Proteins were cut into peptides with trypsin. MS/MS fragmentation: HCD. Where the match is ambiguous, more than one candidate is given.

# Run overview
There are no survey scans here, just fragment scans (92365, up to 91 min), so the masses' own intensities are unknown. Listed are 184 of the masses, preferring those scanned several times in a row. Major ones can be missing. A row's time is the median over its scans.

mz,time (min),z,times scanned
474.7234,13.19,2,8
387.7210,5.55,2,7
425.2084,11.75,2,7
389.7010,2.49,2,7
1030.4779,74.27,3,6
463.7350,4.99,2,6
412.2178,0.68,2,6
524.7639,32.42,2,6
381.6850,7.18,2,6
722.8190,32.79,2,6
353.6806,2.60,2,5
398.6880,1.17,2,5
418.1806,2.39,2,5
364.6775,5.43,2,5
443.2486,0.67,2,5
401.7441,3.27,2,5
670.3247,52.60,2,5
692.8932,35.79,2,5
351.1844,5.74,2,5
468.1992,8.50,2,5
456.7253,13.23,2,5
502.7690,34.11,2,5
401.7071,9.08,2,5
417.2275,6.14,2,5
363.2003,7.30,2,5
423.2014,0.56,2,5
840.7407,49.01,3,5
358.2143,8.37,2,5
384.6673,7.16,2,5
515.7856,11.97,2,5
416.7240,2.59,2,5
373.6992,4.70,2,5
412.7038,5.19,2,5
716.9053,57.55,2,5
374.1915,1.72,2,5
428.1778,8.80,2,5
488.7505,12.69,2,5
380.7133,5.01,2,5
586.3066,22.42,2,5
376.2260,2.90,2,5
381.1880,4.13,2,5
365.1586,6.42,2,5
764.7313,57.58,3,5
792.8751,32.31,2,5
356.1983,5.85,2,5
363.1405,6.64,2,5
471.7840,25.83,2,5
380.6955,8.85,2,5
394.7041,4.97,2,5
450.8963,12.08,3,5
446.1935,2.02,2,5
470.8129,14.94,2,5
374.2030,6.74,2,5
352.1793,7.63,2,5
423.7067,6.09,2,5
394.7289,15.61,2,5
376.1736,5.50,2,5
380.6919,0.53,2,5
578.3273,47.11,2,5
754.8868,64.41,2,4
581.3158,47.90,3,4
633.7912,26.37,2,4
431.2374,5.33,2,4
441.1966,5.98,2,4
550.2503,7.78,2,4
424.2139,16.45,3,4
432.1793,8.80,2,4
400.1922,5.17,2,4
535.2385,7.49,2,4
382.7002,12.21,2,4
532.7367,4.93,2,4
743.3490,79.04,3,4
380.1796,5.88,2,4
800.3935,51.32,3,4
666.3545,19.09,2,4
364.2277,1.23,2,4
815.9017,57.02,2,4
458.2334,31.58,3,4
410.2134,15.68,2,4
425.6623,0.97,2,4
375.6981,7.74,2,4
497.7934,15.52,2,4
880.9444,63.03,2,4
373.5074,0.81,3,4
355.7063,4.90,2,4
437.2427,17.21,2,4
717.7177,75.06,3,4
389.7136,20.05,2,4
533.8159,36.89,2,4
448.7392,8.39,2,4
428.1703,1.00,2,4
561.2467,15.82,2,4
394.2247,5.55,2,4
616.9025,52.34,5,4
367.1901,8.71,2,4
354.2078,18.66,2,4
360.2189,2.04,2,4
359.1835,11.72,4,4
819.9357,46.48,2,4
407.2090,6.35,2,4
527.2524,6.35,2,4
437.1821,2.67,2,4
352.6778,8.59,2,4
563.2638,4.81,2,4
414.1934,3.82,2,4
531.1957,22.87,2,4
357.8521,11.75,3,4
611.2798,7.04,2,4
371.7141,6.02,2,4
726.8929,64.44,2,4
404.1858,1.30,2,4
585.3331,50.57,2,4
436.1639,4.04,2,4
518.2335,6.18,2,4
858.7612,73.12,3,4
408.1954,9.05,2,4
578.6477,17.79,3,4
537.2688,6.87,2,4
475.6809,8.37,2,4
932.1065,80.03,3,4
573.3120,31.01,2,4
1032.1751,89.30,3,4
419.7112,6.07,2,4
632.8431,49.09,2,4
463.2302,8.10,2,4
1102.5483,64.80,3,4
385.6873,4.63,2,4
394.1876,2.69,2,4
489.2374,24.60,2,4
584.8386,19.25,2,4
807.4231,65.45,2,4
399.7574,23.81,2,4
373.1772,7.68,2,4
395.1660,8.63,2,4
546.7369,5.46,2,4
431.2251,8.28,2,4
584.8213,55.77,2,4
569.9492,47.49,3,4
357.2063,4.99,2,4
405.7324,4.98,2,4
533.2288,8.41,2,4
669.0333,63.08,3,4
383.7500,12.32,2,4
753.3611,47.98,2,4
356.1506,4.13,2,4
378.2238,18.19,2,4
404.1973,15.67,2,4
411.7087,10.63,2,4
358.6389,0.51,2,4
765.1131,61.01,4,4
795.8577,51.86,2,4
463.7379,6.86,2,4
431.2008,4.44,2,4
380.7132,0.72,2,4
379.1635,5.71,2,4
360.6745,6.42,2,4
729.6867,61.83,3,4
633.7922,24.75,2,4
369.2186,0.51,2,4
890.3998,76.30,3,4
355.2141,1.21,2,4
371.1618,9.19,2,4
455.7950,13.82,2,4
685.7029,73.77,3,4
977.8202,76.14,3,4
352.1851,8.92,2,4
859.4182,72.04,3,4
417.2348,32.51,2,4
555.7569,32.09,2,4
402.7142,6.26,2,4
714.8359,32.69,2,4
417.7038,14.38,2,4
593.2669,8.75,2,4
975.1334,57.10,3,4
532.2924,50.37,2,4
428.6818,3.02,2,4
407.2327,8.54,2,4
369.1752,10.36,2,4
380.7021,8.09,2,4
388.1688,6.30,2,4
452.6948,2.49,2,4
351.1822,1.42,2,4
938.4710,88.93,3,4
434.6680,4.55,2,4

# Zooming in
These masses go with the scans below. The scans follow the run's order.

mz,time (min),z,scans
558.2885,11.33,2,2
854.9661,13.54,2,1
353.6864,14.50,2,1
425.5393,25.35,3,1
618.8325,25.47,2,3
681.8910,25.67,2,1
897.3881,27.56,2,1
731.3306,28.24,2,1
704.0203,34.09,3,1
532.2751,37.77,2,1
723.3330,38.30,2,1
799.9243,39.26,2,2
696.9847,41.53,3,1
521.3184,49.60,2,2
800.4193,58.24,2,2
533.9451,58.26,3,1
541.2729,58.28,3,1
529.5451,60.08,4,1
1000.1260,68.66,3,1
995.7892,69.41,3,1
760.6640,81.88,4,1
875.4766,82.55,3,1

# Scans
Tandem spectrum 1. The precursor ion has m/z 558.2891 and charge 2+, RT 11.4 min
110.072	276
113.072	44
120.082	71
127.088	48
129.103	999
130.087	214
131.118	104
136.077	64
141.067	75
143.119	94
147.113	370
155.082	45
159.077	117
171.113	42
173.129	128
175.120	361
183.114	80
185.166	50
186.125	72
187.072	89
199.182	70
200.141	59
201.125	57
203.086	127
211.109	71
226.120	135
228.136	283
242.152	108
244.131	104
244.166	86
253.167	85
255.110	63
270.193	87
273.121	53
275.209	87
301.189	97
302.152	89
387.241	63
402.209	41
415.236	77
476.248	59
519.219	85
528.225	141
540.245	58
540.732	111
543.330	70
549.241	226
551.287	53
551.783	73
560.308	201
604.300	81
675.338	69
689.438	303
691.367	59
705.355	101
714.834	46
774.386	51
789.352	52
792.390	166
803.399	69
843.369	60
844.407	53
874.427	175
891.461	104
Likeliest peptide: LQAQATSDGPK (0.99)
Marked peaks:
y_1-H2O: 129.103
y_1-NH3: 130.087
y_1: 147.113
b_2: 242.152
y_2: 244.166
y_3: 301.189
y_8++: 402.209
y_6: 604.300
y_7: 675.338
y_8: 803.399
y_9: 874.427

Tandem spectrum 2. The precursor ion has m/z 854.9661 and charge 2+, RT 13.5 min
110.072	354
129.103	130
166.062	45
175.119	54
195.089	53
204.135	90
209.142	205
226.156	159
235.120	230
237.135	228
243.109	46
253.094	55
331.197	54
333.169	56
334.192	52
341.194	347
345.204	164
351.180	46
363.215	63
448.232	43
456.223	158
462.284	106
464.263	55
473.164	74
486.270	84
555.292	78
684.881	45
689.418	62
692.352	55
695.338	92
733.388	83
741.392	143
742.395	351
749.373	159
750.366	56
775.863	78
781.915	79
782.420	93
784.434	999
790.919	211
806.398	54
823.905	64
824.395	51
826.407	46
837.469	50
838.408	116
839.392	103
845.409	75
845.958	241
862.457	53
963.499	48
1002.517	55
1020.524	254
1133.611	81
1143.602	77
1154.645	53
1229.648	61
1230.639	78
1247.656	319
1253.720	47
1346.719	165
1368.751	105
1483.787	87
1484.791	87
Likeliest peptide: KPHVNIGTIGHVDHGK (0.99)
Marked peaks:
H immonium: 110.072
y_1-H2O: 129.103
int GH: 195.089
y_2: 204.135
int HV-CO: 209.142
b_2: 226.156
int PH: 235.120
int HV: 237.135
int DH: 253.094
int PHV: 334.192
y_3: 341.194
b_3-H2O: 345.204
int HVN: 351.180
b_3: 363.215
int PHVN: 448.232
y_4: 456.223
b_4: 462.284
int HVNI: 464.263
y_5: 555.292
b_13++: 684.881
b_6: 689.418
y_6: 692.352
y_14-H2O++: 733.388
y_14++: 742.395
y_7: 749.373
b_15++: 781.915
b_15++ isotope: 782.420
y_15++: 790.919
prec-H2O++: 845.958
y_8: 862.457
y_9: 963.499
y_10-H2O: 1002.517
y_10: 1020.524
y_11: 1133.611
b_11: 1154.645
y_12-H2O: 1229.648
y_12-NH3: 1230.639
y_12: 1247.656
b_12: 1253.720
y_13: 1346.719
b_13: 1368.751
y_14: 1483.787
y_14 isotope: 1484.791

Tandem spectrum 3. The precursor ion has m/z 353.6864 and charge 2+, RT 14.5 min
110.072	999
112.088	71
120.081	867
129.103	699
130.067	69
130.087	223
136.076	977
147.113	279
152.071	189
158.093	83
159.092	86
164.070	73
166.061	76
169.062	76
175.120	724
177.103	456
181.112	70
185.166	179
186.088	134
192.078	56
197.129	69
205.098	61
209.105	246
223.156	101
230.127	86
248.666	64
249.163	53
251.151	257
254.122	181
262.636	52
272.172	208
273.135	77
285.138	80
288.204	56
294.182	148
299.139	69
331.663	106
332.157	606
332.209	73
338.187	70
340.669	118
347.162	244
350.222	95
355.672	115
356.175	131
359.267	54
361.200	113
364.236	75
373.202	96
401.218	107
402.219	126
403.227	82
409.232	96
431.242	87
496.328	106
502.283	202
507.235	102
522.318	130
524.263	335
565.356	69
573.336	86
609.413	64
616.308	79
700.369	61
Likeliest peptide: no confident match

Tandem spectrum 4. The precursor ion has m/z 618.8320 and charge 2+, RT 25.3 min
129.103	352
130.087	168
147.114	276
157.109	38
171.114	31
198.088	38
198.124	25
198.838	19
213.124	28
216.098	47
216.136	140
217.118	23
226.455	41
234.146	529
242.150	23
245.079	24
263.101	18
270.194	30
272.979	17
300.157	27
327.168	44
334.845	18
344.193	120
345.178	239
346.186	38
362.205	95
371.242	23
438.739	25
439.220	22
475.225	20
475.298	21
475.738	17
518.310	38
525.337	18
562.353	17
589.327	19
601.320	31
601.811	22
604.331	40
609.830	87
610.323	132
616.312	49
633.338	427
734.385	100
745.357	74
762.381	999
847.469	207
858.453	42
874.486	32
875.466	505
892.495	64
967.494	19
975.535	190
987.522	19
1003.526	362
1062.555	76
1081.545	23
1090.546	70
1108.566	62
Likeliest peptide: RLTFDEIQSK (0.99)
Marked peaks:
y_1-H2O: 129.103
y_1-NH3: 130.087
y_1: 147.114
int QS-H2O: 198.088
int QS: 216.098
y_2-H2O: 216.136
y_2-NH3: 217.118
y_2: 234.146
int IQ: 242.150
int DE: 245.079
int FD: 263.101
b_2: 270.194
y_3-H2O: 344.193
y_3-NH3: 345.178
y_3: 362.205
b_3: 371.242
b_4: 518.310
y_5: 604.331
prec-H2O++: 609.830
prec-NH3++: 610.323
b_5-NH3: 616.312
b_5: 633.338
a_6: 734.385
b_6-NH3: 745.357
b_6: 762.381
a_7: 847.469
b_7: 875.466
a_8: 975.535
b_8: 1003.526
y_9-H2O: 1062.555

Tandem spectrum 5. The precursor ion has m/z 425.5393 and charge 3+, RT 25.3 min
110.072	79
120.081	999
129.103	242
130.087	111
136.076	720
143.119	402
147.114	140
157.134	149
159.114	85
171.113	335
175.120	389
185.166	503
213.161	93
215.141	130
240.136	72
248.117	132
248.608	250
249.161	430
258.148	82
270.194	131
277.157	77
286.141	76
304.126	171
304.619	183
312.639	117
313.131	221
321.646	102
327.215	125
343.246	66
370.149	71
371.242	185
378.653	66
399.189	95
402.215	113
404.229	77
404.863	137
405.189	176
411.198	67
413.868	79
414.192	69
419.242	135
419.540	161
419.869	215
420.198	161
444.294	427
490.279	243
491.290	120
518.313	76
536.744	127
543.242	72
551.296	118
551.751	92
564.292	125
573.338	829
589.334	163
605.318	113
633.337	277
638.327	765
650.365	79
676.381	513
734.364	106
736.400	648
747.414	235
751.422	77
Likeliest peptide: RLTFDEIQSK with a calcium ion in place of two protons (+37.947 Da); the site is not settled (0.30)
Marked peaks:
F immonium: 120.081
y_1-H2O: 129.103
y_1-NH3: 130.087
y_1: 147.114
b_2: 270.194
y_5-H2O++: 312.639
y_5-NH3++: 313.131
y_5++: 321.646
a_3: 343.246
y_6-H2O++: 370.149
b_3: 371.242
prec-H2O+++: 419.540
prec-NH3+++: 419.869
b_4: 518.313
b_5: 633.337

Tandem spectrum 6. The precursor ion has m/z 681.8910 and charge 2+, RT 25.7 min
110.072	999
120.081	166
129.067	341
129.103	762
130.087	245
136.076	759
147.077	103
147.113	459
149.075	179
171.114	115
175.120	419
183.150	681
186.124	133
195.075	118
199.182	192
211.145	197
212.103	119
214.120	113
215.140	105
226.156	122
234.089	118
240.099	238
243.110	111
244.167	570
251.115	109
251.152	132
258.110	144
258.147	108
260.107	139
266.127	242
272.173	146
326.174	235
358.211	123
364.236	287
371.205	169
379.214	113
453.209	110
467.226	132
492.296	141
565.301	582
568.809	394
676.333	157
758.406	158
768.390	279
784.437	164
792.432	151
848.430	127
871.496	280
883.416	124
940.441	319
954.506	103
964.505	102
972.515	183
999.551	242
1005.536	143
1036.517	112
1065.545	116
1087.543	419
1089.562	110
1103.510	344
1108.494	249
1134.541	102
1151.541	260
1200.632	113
Likeliest peptide: LLHQIETVANPK (0.99)
Marked peaks:
H immonium: 110.072
y_1-H2O: 129.103
y_1-NH3: 130.087
y_1: 147.113
a_2: 199.182
y_2-H2O: 226.156
y_2: 244.167
y_3: 358.211
b_3: 364.236
int LHQ: 379.214
b_4: 492.296
y_10++: 568.809
y_7: 758.406
y_8: 871.496
y_9: 999.551
Further peaks fit a co-eluting peptide: EQYGDSTIYER, charge 2, m/z 680.80; its peaks: y_1 175.120, b_2 258.110, y_3 467.226, y_6 768.390, y_7 883.416, y_8 940.441, y_9 1103.510

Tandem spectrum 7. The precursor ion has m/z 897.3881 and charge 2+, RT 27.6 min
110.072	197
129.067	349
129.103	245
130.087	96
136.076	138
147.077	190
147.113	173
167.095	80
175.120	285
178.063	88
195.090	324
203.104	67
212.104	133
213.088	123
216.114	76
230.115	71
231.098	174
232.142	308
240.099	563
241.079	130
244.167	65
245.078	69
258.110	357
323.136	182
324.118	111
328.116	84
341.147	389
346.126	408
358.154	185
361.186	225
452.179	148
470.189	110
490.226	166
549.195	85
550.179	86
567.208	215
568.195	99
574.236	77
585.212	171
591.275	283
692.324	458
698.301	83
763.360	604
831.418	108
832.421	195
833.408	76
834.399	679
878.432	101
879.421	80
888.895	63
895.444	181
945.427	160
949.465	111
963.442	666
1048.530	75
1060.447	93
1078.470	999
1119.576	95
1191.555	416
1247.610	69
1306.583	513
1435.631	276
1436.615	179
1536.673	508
Likeliest peptide: EQTEDLDEAATTEEGR (0.99)
Marked peaks:
y_1: 175.120
int TT: 203.104
int TE-H2O: 213.088
a_2: 230.115
int TE: 231.098
y_2: 232.142
b_2-H2O: 240.099
int ED: 245.078
b_2: 258.110
int TED-H2O: 328.116
b_3-H2O: 341.147
int TED: 346.126
y_3: 361.186
b_4-H2O: 470.189
y_4: 490.226
b_5-H2O: 585.212
y_5: 591.275
y_6: 692.324
b_6-H2O: 698.301
y_7: 763.360
y_8: 834.399
y_9-H2O: 945.427
y_9: 963.442
y_10: 1078.470
y_11: 1191.555
y_12: 1306.583
y_13: 1435.631
y_14: 1536.673

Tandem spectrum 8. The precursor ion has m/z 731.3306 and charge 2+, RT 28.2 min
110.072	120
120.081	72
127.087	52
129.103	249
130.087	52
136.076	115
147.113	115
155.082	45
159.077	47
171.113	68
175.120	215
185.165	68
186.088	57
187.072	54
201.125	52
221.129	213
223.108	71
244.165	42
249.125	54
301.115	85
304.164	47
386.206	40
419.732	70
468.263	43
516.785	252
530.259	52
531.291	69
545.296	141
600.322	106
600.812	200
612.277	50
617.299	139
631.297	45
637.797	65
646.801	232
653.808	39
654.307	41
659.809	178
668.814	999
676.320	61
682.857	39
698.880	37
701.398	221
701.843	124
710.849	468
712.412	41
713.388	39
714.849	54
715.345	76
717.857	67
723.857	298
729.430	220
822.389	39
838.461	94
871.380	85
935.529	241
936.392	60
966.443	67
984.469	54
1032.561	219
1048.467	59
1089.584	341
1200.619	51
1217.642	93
Likeliest peptide: GENLIEM[+15.9949]EPEER (0.45); or GENLLEM[+15.9949]EPEER (0.45)
Marked peaks (top candidate):
a_2: 159.077
y_1: 175.120
b_2: 187.072
b_3: 301.115
y_2: 304.164
y_4: 530.259
y_7-CH4SO: 871.380
y_8-CH4SO: 984.469
y_8: 1048.467

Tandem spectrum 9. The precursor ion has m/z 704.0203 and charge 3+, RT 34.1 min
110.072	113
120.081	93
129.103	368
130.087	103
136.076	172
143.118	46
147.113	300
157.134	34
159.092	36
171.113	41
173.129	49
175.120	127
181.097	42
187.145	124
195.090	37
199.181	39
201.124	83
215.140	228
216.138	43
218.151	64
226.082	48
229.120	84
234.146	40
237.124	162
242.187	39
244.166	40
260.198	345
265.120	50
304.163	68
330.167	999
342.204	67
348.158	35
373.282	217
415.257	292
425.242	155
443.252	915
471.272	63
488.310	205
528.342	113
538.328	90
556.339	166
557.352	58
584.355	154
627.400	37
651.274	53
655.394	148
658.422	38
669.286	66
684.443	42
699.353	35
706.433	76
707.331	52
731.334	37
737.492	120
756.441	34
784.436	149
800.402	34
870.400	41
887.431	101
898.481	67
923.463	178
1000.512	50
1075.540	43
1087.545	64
Likeliest peptide: TYTVTFTASSKPSGTTSFAR (0.40)
Marked peaks:
F immonium: 120.081
Y immonium: 136.076
y_1: 175.120
a_2: 237.124
b_2: 265.120
b_3-H2O: 348.158
y_14++: 699.353
y_9: 923.463

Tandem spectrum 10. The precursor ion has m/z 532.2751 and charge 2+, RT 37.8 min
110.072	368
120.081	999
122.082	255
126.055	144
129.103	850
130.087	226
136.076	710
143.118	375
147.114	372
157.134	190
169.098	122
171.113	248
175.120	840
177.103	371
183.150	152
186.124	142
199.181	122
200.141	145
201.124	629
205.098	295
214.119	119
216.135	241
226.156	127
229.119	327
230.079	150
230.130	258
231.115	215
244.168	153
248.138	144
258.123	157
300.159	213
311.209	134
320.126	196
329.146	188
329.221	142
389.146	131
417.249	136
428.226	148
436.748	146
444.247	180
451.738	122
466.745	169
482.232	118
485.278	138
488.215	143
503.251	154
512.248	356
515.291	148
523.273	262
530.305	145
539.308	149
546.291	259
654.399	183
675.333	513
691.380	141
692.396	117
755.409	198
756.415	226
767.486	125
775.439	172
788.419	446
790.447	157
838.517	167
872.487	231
Likeliest peptide: QFIEELER (0.98)
Marked peaks:
F immonium: 120.081
y_1: 175.120
a_2: 248.138
b_2-H2O: 258.123
y_3: 417.249
prec-H2O++: 523.273
y_4: 546.291
y_5: 675.333
y_6: 788.419

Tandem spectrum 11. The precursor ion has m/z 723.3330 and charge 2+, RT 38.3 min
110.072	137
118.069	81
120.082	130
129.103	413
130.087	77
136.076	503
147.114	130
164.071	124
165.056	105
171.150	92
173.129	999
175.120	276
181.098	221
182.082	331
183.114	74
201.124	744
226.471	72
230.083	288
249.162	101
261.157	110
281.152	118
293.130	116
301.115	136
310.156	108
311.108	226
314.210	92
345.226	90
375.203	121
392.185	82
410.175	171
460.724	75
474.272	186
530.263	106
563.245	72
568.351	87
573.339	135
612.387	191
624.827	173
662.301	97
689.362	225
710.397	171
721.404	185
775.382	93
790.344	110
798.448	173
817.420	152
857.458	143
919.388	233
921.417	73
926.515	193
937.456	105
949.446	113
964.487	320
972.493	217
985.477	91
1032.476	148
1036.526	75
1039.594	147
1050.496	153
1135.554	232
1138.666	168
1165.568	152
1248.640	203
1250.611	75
Likeliest peptide: GENLIEMEPEER (0.45); or GENLLEMEPEER (0.45)
Marked peaks (top candidate):
y_1: 175.120
b_3: 301.115
y_4: 530.263
y_6: 790.344
y_7: 919.388
y_8: 1032.476

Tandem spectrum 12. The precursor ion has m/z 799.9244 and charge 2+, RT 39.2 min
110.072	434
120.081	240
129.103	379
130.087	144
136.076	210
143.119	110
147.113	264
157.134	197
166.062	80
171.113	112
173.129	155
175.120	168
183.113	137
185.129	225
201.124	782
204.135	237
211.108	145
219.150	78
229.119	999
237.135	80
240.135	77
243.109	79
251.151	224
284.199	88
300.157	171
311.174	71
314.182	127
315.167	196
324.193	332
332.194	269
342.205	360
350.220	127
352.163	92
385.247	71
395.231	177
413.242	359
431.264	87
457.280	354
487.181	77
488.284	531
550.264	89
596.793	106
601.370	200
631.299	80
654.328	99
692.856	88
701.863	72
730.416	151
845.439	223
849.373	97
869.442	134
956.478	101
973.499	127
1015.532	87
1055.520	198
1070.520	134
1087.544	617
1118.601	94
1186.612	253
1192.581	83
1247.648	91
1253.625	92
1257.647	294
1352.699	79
Likeliest peptide: EVIAVNQDELGVQGK (0.99)
Marked peaks:
y_1-H2O: 129.103
y_1-NH3: 130.087
int AV-CO: 143.119
y_1: 147.113
int IA-CO: 157.134
int AV: 171.113
int IA: 185.129
a_2: 201.124
y_2: 204.135
b_2-H2O: 211.108
b_2: 229.119
int NQ: 243.109
int VIA: 284.199
int ELG: 300.157
y_3-H2O: 314.182
y_3-NH3: 315.167
b_3-H2O: 324.193
y_3: 332.194
b_3: 342.205
a_4: 385.247
b_4-H2O: 395.231
b_4: 413.242
y_4: 431.264
int NQDE: 487.181
y_5: 488.284
y_6: 601.370
y_7: 730.416
y_8: 845.439
b_8: 869.442
y_9-NH3: 956.478
y_9: 973.499
y_10-NH3: 1070.520
y_10: 1087.544
y_11: 1186.612
y_12: 1257.647

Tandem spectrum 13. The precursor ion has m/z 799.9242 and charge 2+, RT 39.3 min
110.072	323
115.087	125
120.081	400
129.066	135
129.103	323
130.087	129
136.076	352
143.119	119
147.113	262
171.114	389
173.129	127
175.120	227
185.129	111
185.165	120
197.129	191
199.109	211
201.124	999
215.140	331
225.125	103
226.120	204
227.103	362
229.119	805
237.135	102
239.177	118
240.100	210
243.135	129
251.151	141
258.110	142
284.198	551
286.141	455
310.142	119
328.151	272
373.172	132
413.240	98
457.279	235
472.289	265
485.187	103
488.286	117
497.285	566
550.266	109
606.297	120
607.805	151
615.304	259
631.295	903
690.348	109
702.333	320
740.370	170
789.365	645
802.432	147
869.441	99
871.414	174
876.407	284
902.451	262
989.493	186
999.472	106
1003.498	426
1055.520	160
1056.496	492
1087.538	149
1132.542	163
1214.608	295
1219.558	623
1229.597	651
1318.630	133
Same precursor as scan 12 and at about the same time. Recurring here: scan 12's b_2, b_4, b_8, y_1, y_5 and y_10.
Likeliest peptide: EVIAVNQDELGVQGK (0.90)
Marked peaks:
y_1-H2O: 129.103
y_1-NH3: 130.087
y_1: 147.113
a_2: 201.124
b_2: 229.119
b_4: 413.240
y_5: 488.286
b_8: 869.441
y_10: 1087.538
Further peaks fit a co-eluting peptide: ELEQQEYFNPQIADEEREK, charge 3, m/z 799.04; its peaks: b_2 243.135, y_5 690.348, y_7 876.407, y_8 989.493, y_10 1214.608

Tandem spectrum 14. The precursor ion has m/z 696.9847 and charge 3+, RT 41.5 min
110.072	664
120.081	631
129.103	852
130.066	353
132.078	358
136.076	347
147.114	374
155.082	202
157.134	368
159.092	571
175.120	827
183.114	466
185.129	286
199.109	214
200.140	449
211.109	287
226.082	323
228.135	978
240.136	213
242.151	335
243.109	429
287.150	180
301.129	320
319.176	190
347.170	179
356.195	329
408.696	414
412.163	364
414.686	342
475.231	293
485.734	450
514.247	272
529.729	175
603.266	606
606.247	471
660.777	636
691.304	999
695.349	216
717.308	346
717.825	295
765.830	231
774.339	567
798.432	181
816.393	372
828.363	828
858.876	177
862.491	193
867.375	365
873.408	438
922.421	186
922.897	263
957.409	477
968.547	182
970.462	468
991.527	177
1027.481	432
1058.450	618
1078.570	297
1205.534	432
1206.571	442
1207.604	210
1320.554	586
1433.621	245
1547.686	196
Likeliest peptide: INQWNLDFTEHSEQGDR (0.99)
Marked peaks:
H immonium: 110.072
F immonium: 120.081
W immonium: 159.092
y_1: 175.120
a_2: 200.140
b_2-NH3: 211.109
b_2: 228.135
int NQ: 243.109
int WN: 301.129
y_3: 347.170
b_3: 356.195
y_7++: 414.686
y_4: 475.231
y_9++: 529.729
y_10++: 603.266
y_11++: 660.777
y_6: 691.304
y_12++: 717.308
y_13-NH3++: 765.830
y_13++: 774.339
y_7: 828.363
y_14-NH3++: 858.876
y_14++: 867.375
y_15-H2O++: 922.421
y_15-NH3++: 922.897
y_8: 957.409
y_9: 1058.450
y_10: 1205.534
y_11: 1320.554
y_12: 1433.621
y_13: 1547.686

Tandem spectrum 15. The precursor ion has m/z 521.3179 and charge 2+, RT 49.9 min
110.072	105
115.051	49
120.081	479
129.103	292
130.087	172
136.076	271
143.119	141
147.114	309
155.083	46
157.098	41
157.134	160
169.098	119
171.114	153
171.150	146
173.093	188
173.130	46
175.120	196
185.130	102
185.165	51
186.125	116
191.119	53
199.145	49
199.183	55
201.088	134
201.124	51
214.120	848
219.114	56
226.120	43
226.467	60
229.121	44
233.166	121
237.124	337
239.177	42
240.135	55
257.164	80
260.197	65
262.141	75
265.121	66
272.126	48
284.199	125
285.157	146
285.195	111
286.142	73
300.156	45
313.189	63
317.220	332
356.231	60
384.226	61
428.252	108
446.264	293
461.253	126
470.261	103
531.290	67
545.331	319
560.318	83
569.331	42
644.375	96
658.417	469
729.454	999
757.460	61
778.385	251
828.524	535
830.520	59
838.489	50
Likeliest peptide: GGVVALVEGLK (0.99)
Marked peaks:
b_2: 115.051
y_1-H2O: 129.103
y_1-NH3: 130.087
int VA-CO: 143.119
y_1: 147.114
int GV: 157.098
int AL-CO: 157.134
int VA: 171.114
int VV-CO: 171.150
int AL: 185.130
a_3: 186.125
int VV: 199.145
int VE-CO: 201.124
b_3: 214.120
int VE: 229.121
y_2: 260.197
int VAL: 284.199
a_4: 285.195
int VEG: 286.142
int EGL: 300.156
b_4: 313.189
y_3: 317.220
a_5: 356.231
b_5: 384.226
y_4-H2O: 428.252
y_4: 446.264
y_5: 545.331
y_6: 658.417
y_7: 729.454
y_8: 828.524

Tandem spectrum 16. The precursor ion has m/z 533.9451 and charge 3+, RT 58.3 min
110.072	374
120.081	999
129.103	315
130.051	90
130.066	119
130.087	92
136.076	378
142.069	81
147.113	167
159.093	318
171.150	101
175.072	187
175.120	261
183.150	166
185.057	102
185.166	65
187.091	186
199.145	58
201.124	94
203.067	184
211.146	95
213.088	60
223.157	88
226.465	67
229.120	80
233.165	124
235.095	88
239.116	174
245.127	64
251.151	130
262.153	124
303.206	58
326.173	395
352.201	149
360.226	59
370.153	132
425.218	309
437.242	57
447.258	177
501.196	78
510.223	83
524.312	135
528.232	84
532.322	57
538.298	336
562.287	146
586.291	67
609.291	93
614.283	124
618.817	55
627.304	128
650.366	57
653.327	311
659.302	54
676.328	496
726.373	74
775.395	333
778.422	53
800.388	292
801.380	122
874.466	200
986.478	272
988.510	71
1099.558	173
Likeliest peptide: DSPLDVVVVNDSGGVK (0.99)
Marked peaks:
y_1-H2O: 129.103
y_1-NH3: 130.087
y_1: 147.113
a_2: 175.072
b_2-H2O: 185.057
b_2: 203.067
y_3: 303.206
int PLD: 326.173
y_4: 360.226
y_5: 447.258
b_5-H2O: 510.223
int PLDVV: 524.312
b_5: 528.232
y_6: 562.287
b_6-H2O: 609.291
b_6: 627.304
y_7-NH3: 659.302
y_7: 676.328
b_7: 726.373
y_8: 775.395
y_9: 874.466
Further peaks fit a co-eluting peptide: MMTHLWFDLYSR, charge 3, m/z 533.92; its peaks: y_1 175.120, y_2 262.153, y_3 425.218, b_4 501.196, y_4 538.298, b_5 614.283, y_5 653.327, y_7 986.478, y_8 1099.558

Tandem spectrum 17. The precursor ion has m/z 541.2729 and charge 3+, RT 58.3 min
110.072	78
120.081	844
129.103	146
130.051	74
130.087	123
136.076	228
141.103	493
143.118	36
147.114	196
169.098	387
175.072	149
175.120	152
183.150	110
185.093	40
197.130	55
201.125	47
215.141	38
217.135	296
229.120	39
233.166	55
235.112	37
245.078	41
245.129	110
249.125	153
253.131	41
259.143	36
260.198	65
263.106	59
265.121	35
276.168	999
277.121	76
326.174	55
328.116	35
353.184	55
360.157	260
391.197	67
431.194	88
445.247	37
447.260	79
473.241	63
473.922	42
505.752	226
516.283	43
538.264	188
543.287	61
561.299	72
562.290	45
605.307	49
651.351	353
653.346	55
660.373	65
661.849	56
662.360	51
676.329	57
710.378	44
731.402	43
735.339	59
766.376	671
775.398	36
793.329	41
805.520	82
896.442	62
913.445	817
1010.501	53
Likeliest peptide: DSPLDVVVVNDSGGVK and a sodium ion in place of a proton (+21.982 Da), position not fixed by the fragments (0.40)
Marked peaks:
y_1-H2O: 129.103
y_1-NH3: 130.087
y_1: 147.114
a_2: 175.072
y_5: 447.260
y_14+++: 473.922
y_6: 562.290
y_12++: 605.307
y_13-NH3++: 653.346
y_13++: 661.849
y_7: 676.329
y_14++: 710.378
y_8: 775.398

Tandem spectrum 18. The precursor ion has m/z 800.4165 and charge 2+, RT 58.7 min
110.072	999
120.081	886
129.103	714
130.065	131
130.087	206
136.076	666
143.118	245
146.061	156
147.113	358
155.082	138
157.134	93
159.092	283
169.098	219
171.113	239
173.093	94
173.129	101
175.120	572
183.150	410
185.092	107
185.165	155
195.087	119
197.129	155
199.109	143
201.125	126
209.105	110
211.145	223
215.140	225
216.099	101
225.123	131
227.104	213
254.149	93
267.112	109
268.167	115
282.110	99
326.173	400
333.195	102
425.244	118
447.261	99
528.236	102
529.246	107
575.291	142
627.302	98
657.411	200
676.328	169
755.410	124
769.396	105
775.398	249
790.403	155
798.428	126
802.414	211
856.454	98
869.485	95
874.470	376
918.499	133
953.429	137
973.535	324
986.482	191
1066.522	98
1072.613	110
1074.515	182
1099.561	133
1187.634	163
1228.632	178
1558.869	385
The same neutral mass as scan 16, in a different charge state and at about the same time. Recurring here: that scan's b_5, b_6, y_1, y_5, y_7, y_8 and y_9.
Likeliest peptide: DSPLDVVVVNDSGGVK (0.99)
Marked peaks:
y_1-H2O: 129.103
y_1-NH3: 130.087
y_1: 147.113
b_3-H2O: 282.110
y_5: 447.261
b_5: 528.236
b_6: 627.302
y_7: 676.328
y_8: 775.398
y_9-H2O: 856.454
y_9: 874.470
y_10: 973.535
y_11: 1072.613
y_12: 1187.634

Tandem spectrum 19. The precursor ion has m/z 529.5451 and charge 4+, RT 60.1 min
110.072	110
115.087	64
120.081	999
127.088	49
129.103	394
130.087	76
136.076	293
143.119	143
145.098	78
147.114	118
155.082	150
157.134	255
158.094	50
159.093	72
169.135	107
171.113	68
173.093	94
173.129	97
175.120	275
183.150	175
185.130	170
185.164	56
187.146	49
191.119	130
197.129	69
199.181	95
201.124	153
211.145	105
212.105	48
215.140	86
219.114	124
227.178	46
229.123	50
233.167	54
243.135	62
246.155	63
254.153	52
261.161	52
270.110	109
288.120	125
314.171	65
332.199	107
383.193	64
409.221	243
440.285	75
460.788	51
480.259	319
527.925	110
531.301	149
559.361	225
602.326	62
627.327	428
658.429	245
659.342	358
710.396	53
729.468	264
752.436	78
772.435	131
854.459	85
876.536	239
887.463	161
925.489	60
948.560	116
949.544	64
Likeliest peptide: LKPIGDAGPVIEAGGIFAYAR (0.90)
Marked peaks:
F immonium: 120.081
Y immonium: 136.076
y_1-NH3: 158.094
y_1: 175.120
y_2: 246.155
int GPV: 254.153
y_5++: 314.171
int IFA: 332.199
int PIGD: 383.193
y_3: 409.221
y_4: 480.259
y_5: 627.327
b_8: 752.436
y_8: 854.459
y_9: 925.489
b_10: 948.560

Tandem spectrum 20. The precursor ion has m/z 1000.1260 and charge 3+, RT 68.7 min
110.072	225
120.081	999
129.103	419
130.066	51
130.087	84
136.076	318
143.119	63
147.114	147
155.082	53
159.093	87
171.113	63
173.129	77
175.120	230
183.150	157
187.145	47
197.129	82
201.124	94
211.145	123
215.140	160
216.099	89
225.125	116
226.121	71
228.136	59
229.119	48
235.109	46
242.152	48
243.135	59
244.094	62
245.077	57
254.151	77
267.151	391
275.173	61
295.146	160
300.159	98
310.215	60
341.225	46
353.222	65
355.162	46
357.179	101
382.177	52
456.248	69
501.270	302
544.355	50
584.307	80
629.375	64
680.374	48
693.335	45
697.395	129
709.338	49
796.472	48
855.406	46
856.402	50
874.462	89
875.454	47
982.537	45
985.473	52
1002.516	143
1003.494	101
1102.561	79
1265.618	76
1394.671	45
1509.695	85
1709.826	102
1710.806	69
Likeliest peptide: not identified

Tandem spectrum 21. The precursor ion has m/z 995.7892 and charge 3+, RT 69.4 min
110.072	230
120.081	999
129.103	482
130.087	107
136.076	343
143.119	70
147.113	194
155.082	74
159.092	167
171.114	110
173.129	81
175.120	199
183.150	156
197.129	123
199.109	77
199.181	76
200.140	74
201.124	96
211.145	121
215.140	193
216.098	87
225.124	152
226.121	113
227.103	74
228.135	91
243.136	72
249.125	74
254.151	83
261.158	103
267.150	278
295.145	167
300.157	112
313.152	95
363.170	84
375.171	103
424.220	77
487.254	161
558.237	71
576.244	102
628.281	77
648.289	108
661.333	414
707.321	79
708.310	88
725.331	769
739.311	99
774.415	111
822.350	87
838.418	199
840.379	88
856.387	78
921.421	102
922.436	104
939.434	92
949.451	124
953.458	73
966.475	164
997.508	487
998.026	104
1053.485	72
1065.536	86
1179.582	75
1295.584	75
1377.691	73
Likeliest peptide: FFSSQSDEFTISLDEYVENMKPDQK with an M+1 precursor (0.45)
Marked peaks:
F immonium: 120.081
y_1-H2O: 129.103
y_1-NH3: 130.087
Y immonium: 136.076
y_1: 147.113
a_2: 267.150
b_2: 295.145
y_4: 487.254

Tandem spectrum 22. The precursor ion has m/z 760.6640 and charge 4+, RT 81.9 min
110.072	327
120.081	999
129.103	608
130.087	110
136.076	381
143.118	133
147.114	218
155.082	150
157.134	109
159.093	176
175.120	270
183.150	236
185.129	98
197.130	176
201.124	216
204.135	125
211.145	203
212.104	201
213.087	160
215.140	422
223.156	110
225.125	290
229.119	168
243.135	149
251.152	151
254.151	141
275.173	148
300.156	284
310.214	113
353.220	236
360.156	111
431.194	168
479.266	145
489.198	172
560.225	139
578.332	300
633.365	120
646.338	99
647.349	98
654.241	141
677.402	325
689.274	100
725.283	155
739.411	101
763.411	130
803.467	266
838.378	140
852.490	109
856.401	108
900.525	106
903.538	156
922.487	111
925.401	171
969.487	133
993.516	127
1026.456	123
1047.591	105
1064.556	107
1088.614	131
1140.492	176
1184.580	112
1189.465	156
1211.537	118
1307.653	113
Likeliest peptide: HIVEVVPGFEQAIQAYAVHVLSITYQK (0.90)
Marked peaks:
H immonium: 110.072
F immonium: 120.081
y_1-H2O: 129.103
y_1-NH3: 130.087
Y immonium: 136.076
y_1: 147.114
a_2: 223.156
b_2: 251.152
int VPG: 254.151
y_2: 275.173
int VVPG: 353.220
int PGFE: 431.194
b_4: 479.266
b_5: 578.332
b_6: 677.402
y_6: 739.411
y_7: 852.490
b_25+++: 922.487
y_9: 1088.614

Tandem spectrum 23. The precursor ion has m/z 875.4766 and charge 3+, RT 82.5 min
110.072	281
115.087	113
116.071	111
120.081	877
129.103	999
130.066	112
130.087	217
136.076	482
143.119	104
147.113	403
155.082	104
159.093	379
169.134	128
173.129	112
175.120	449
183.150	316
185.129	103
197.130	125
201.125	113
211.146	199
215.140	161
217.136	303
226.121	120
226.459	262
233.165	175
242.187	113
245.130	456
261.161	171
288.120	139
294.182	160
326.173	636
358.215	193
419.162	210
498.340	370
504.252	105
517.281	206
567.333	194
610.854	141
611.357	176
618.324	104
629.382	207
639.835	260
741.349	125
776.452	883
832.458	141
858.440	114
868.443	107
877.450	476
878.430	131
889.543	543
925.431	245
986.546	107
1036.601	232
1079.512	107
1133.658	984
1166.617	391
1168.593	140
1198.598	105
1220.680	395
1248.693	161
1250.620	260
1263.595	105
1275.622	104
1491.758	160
Likeliest peptide: LKPSPIASEAGDPLDPFLFMPLIR (0.90)
Marked peaks:
F immonium: 120.081
y_1: 175.120
b_2: 242.187
int ASE: 288.120
int DPL: 326.173
int PFL: 358.215
y_4: 498.340
b_11-H2O++: 517.281
y_9++: 567.333
y_5: 629.382
y_6: 776.452
b_17++: 868.443
y_7: 889.543
y_8: 1036.601
y_9: 1133.658
b_12: 1166.617
y_10: 1248.693
b_15: 1491.758

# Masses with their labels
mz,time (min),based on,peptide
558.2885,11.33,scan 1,LQAQATSDGPK
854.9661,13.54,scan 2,KPHVNIGTIGHVDHGK
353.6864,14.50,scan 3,unlabelled
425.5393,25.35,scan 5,RLTFDEIQSK + a calcium ion in place of two protons (+37.947 Da) (site open) (only a guess)
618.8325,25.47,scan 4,RLTFDEIQSK
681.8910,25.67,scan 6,LLHQIETVANPK
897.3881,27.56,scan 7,EQTEDLDEAATTEEGR
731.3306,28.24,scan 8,GENLIEM[+15.9949]EPEER (I or L uncertain)
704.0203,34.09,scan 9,TYTVTFTASSKPSGTTSFAR (only a guess)
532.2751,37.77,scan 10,QFIEELER
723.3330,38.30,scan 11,GENLIEMEPEER (I or L uncertain)
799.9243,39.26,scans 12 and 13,EVIAVNQDELGVQGK
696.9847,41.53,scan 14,INQWNLDFTEHSEQGDR
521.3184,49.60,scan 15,GGVVALVEGLK
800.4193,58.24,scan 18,DSPLDVVVVNDSGGVK
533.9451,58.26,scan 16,DSPLDVVVVNDSGGVK
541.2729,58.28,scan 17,"DSPLDVVVVNDSGGVK and a sodium ion in place of a proton (+21.982 Da), position not fixed by the fragments (only a guess)"
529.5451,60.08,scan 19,LKPIGDAGPVIEAGGIFAYAR
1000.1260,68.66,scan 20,unlabelled
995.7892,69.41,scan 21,FFSSQSDEFTISLDEYVENMKPDQK with an M+1 precursor (only a guess)
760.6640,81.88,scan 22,HIVEVVPGFEQAIQAYAVHVLSITYQK
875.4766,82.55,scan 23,LKPSPIASEAGDPLDPFLFMPLIR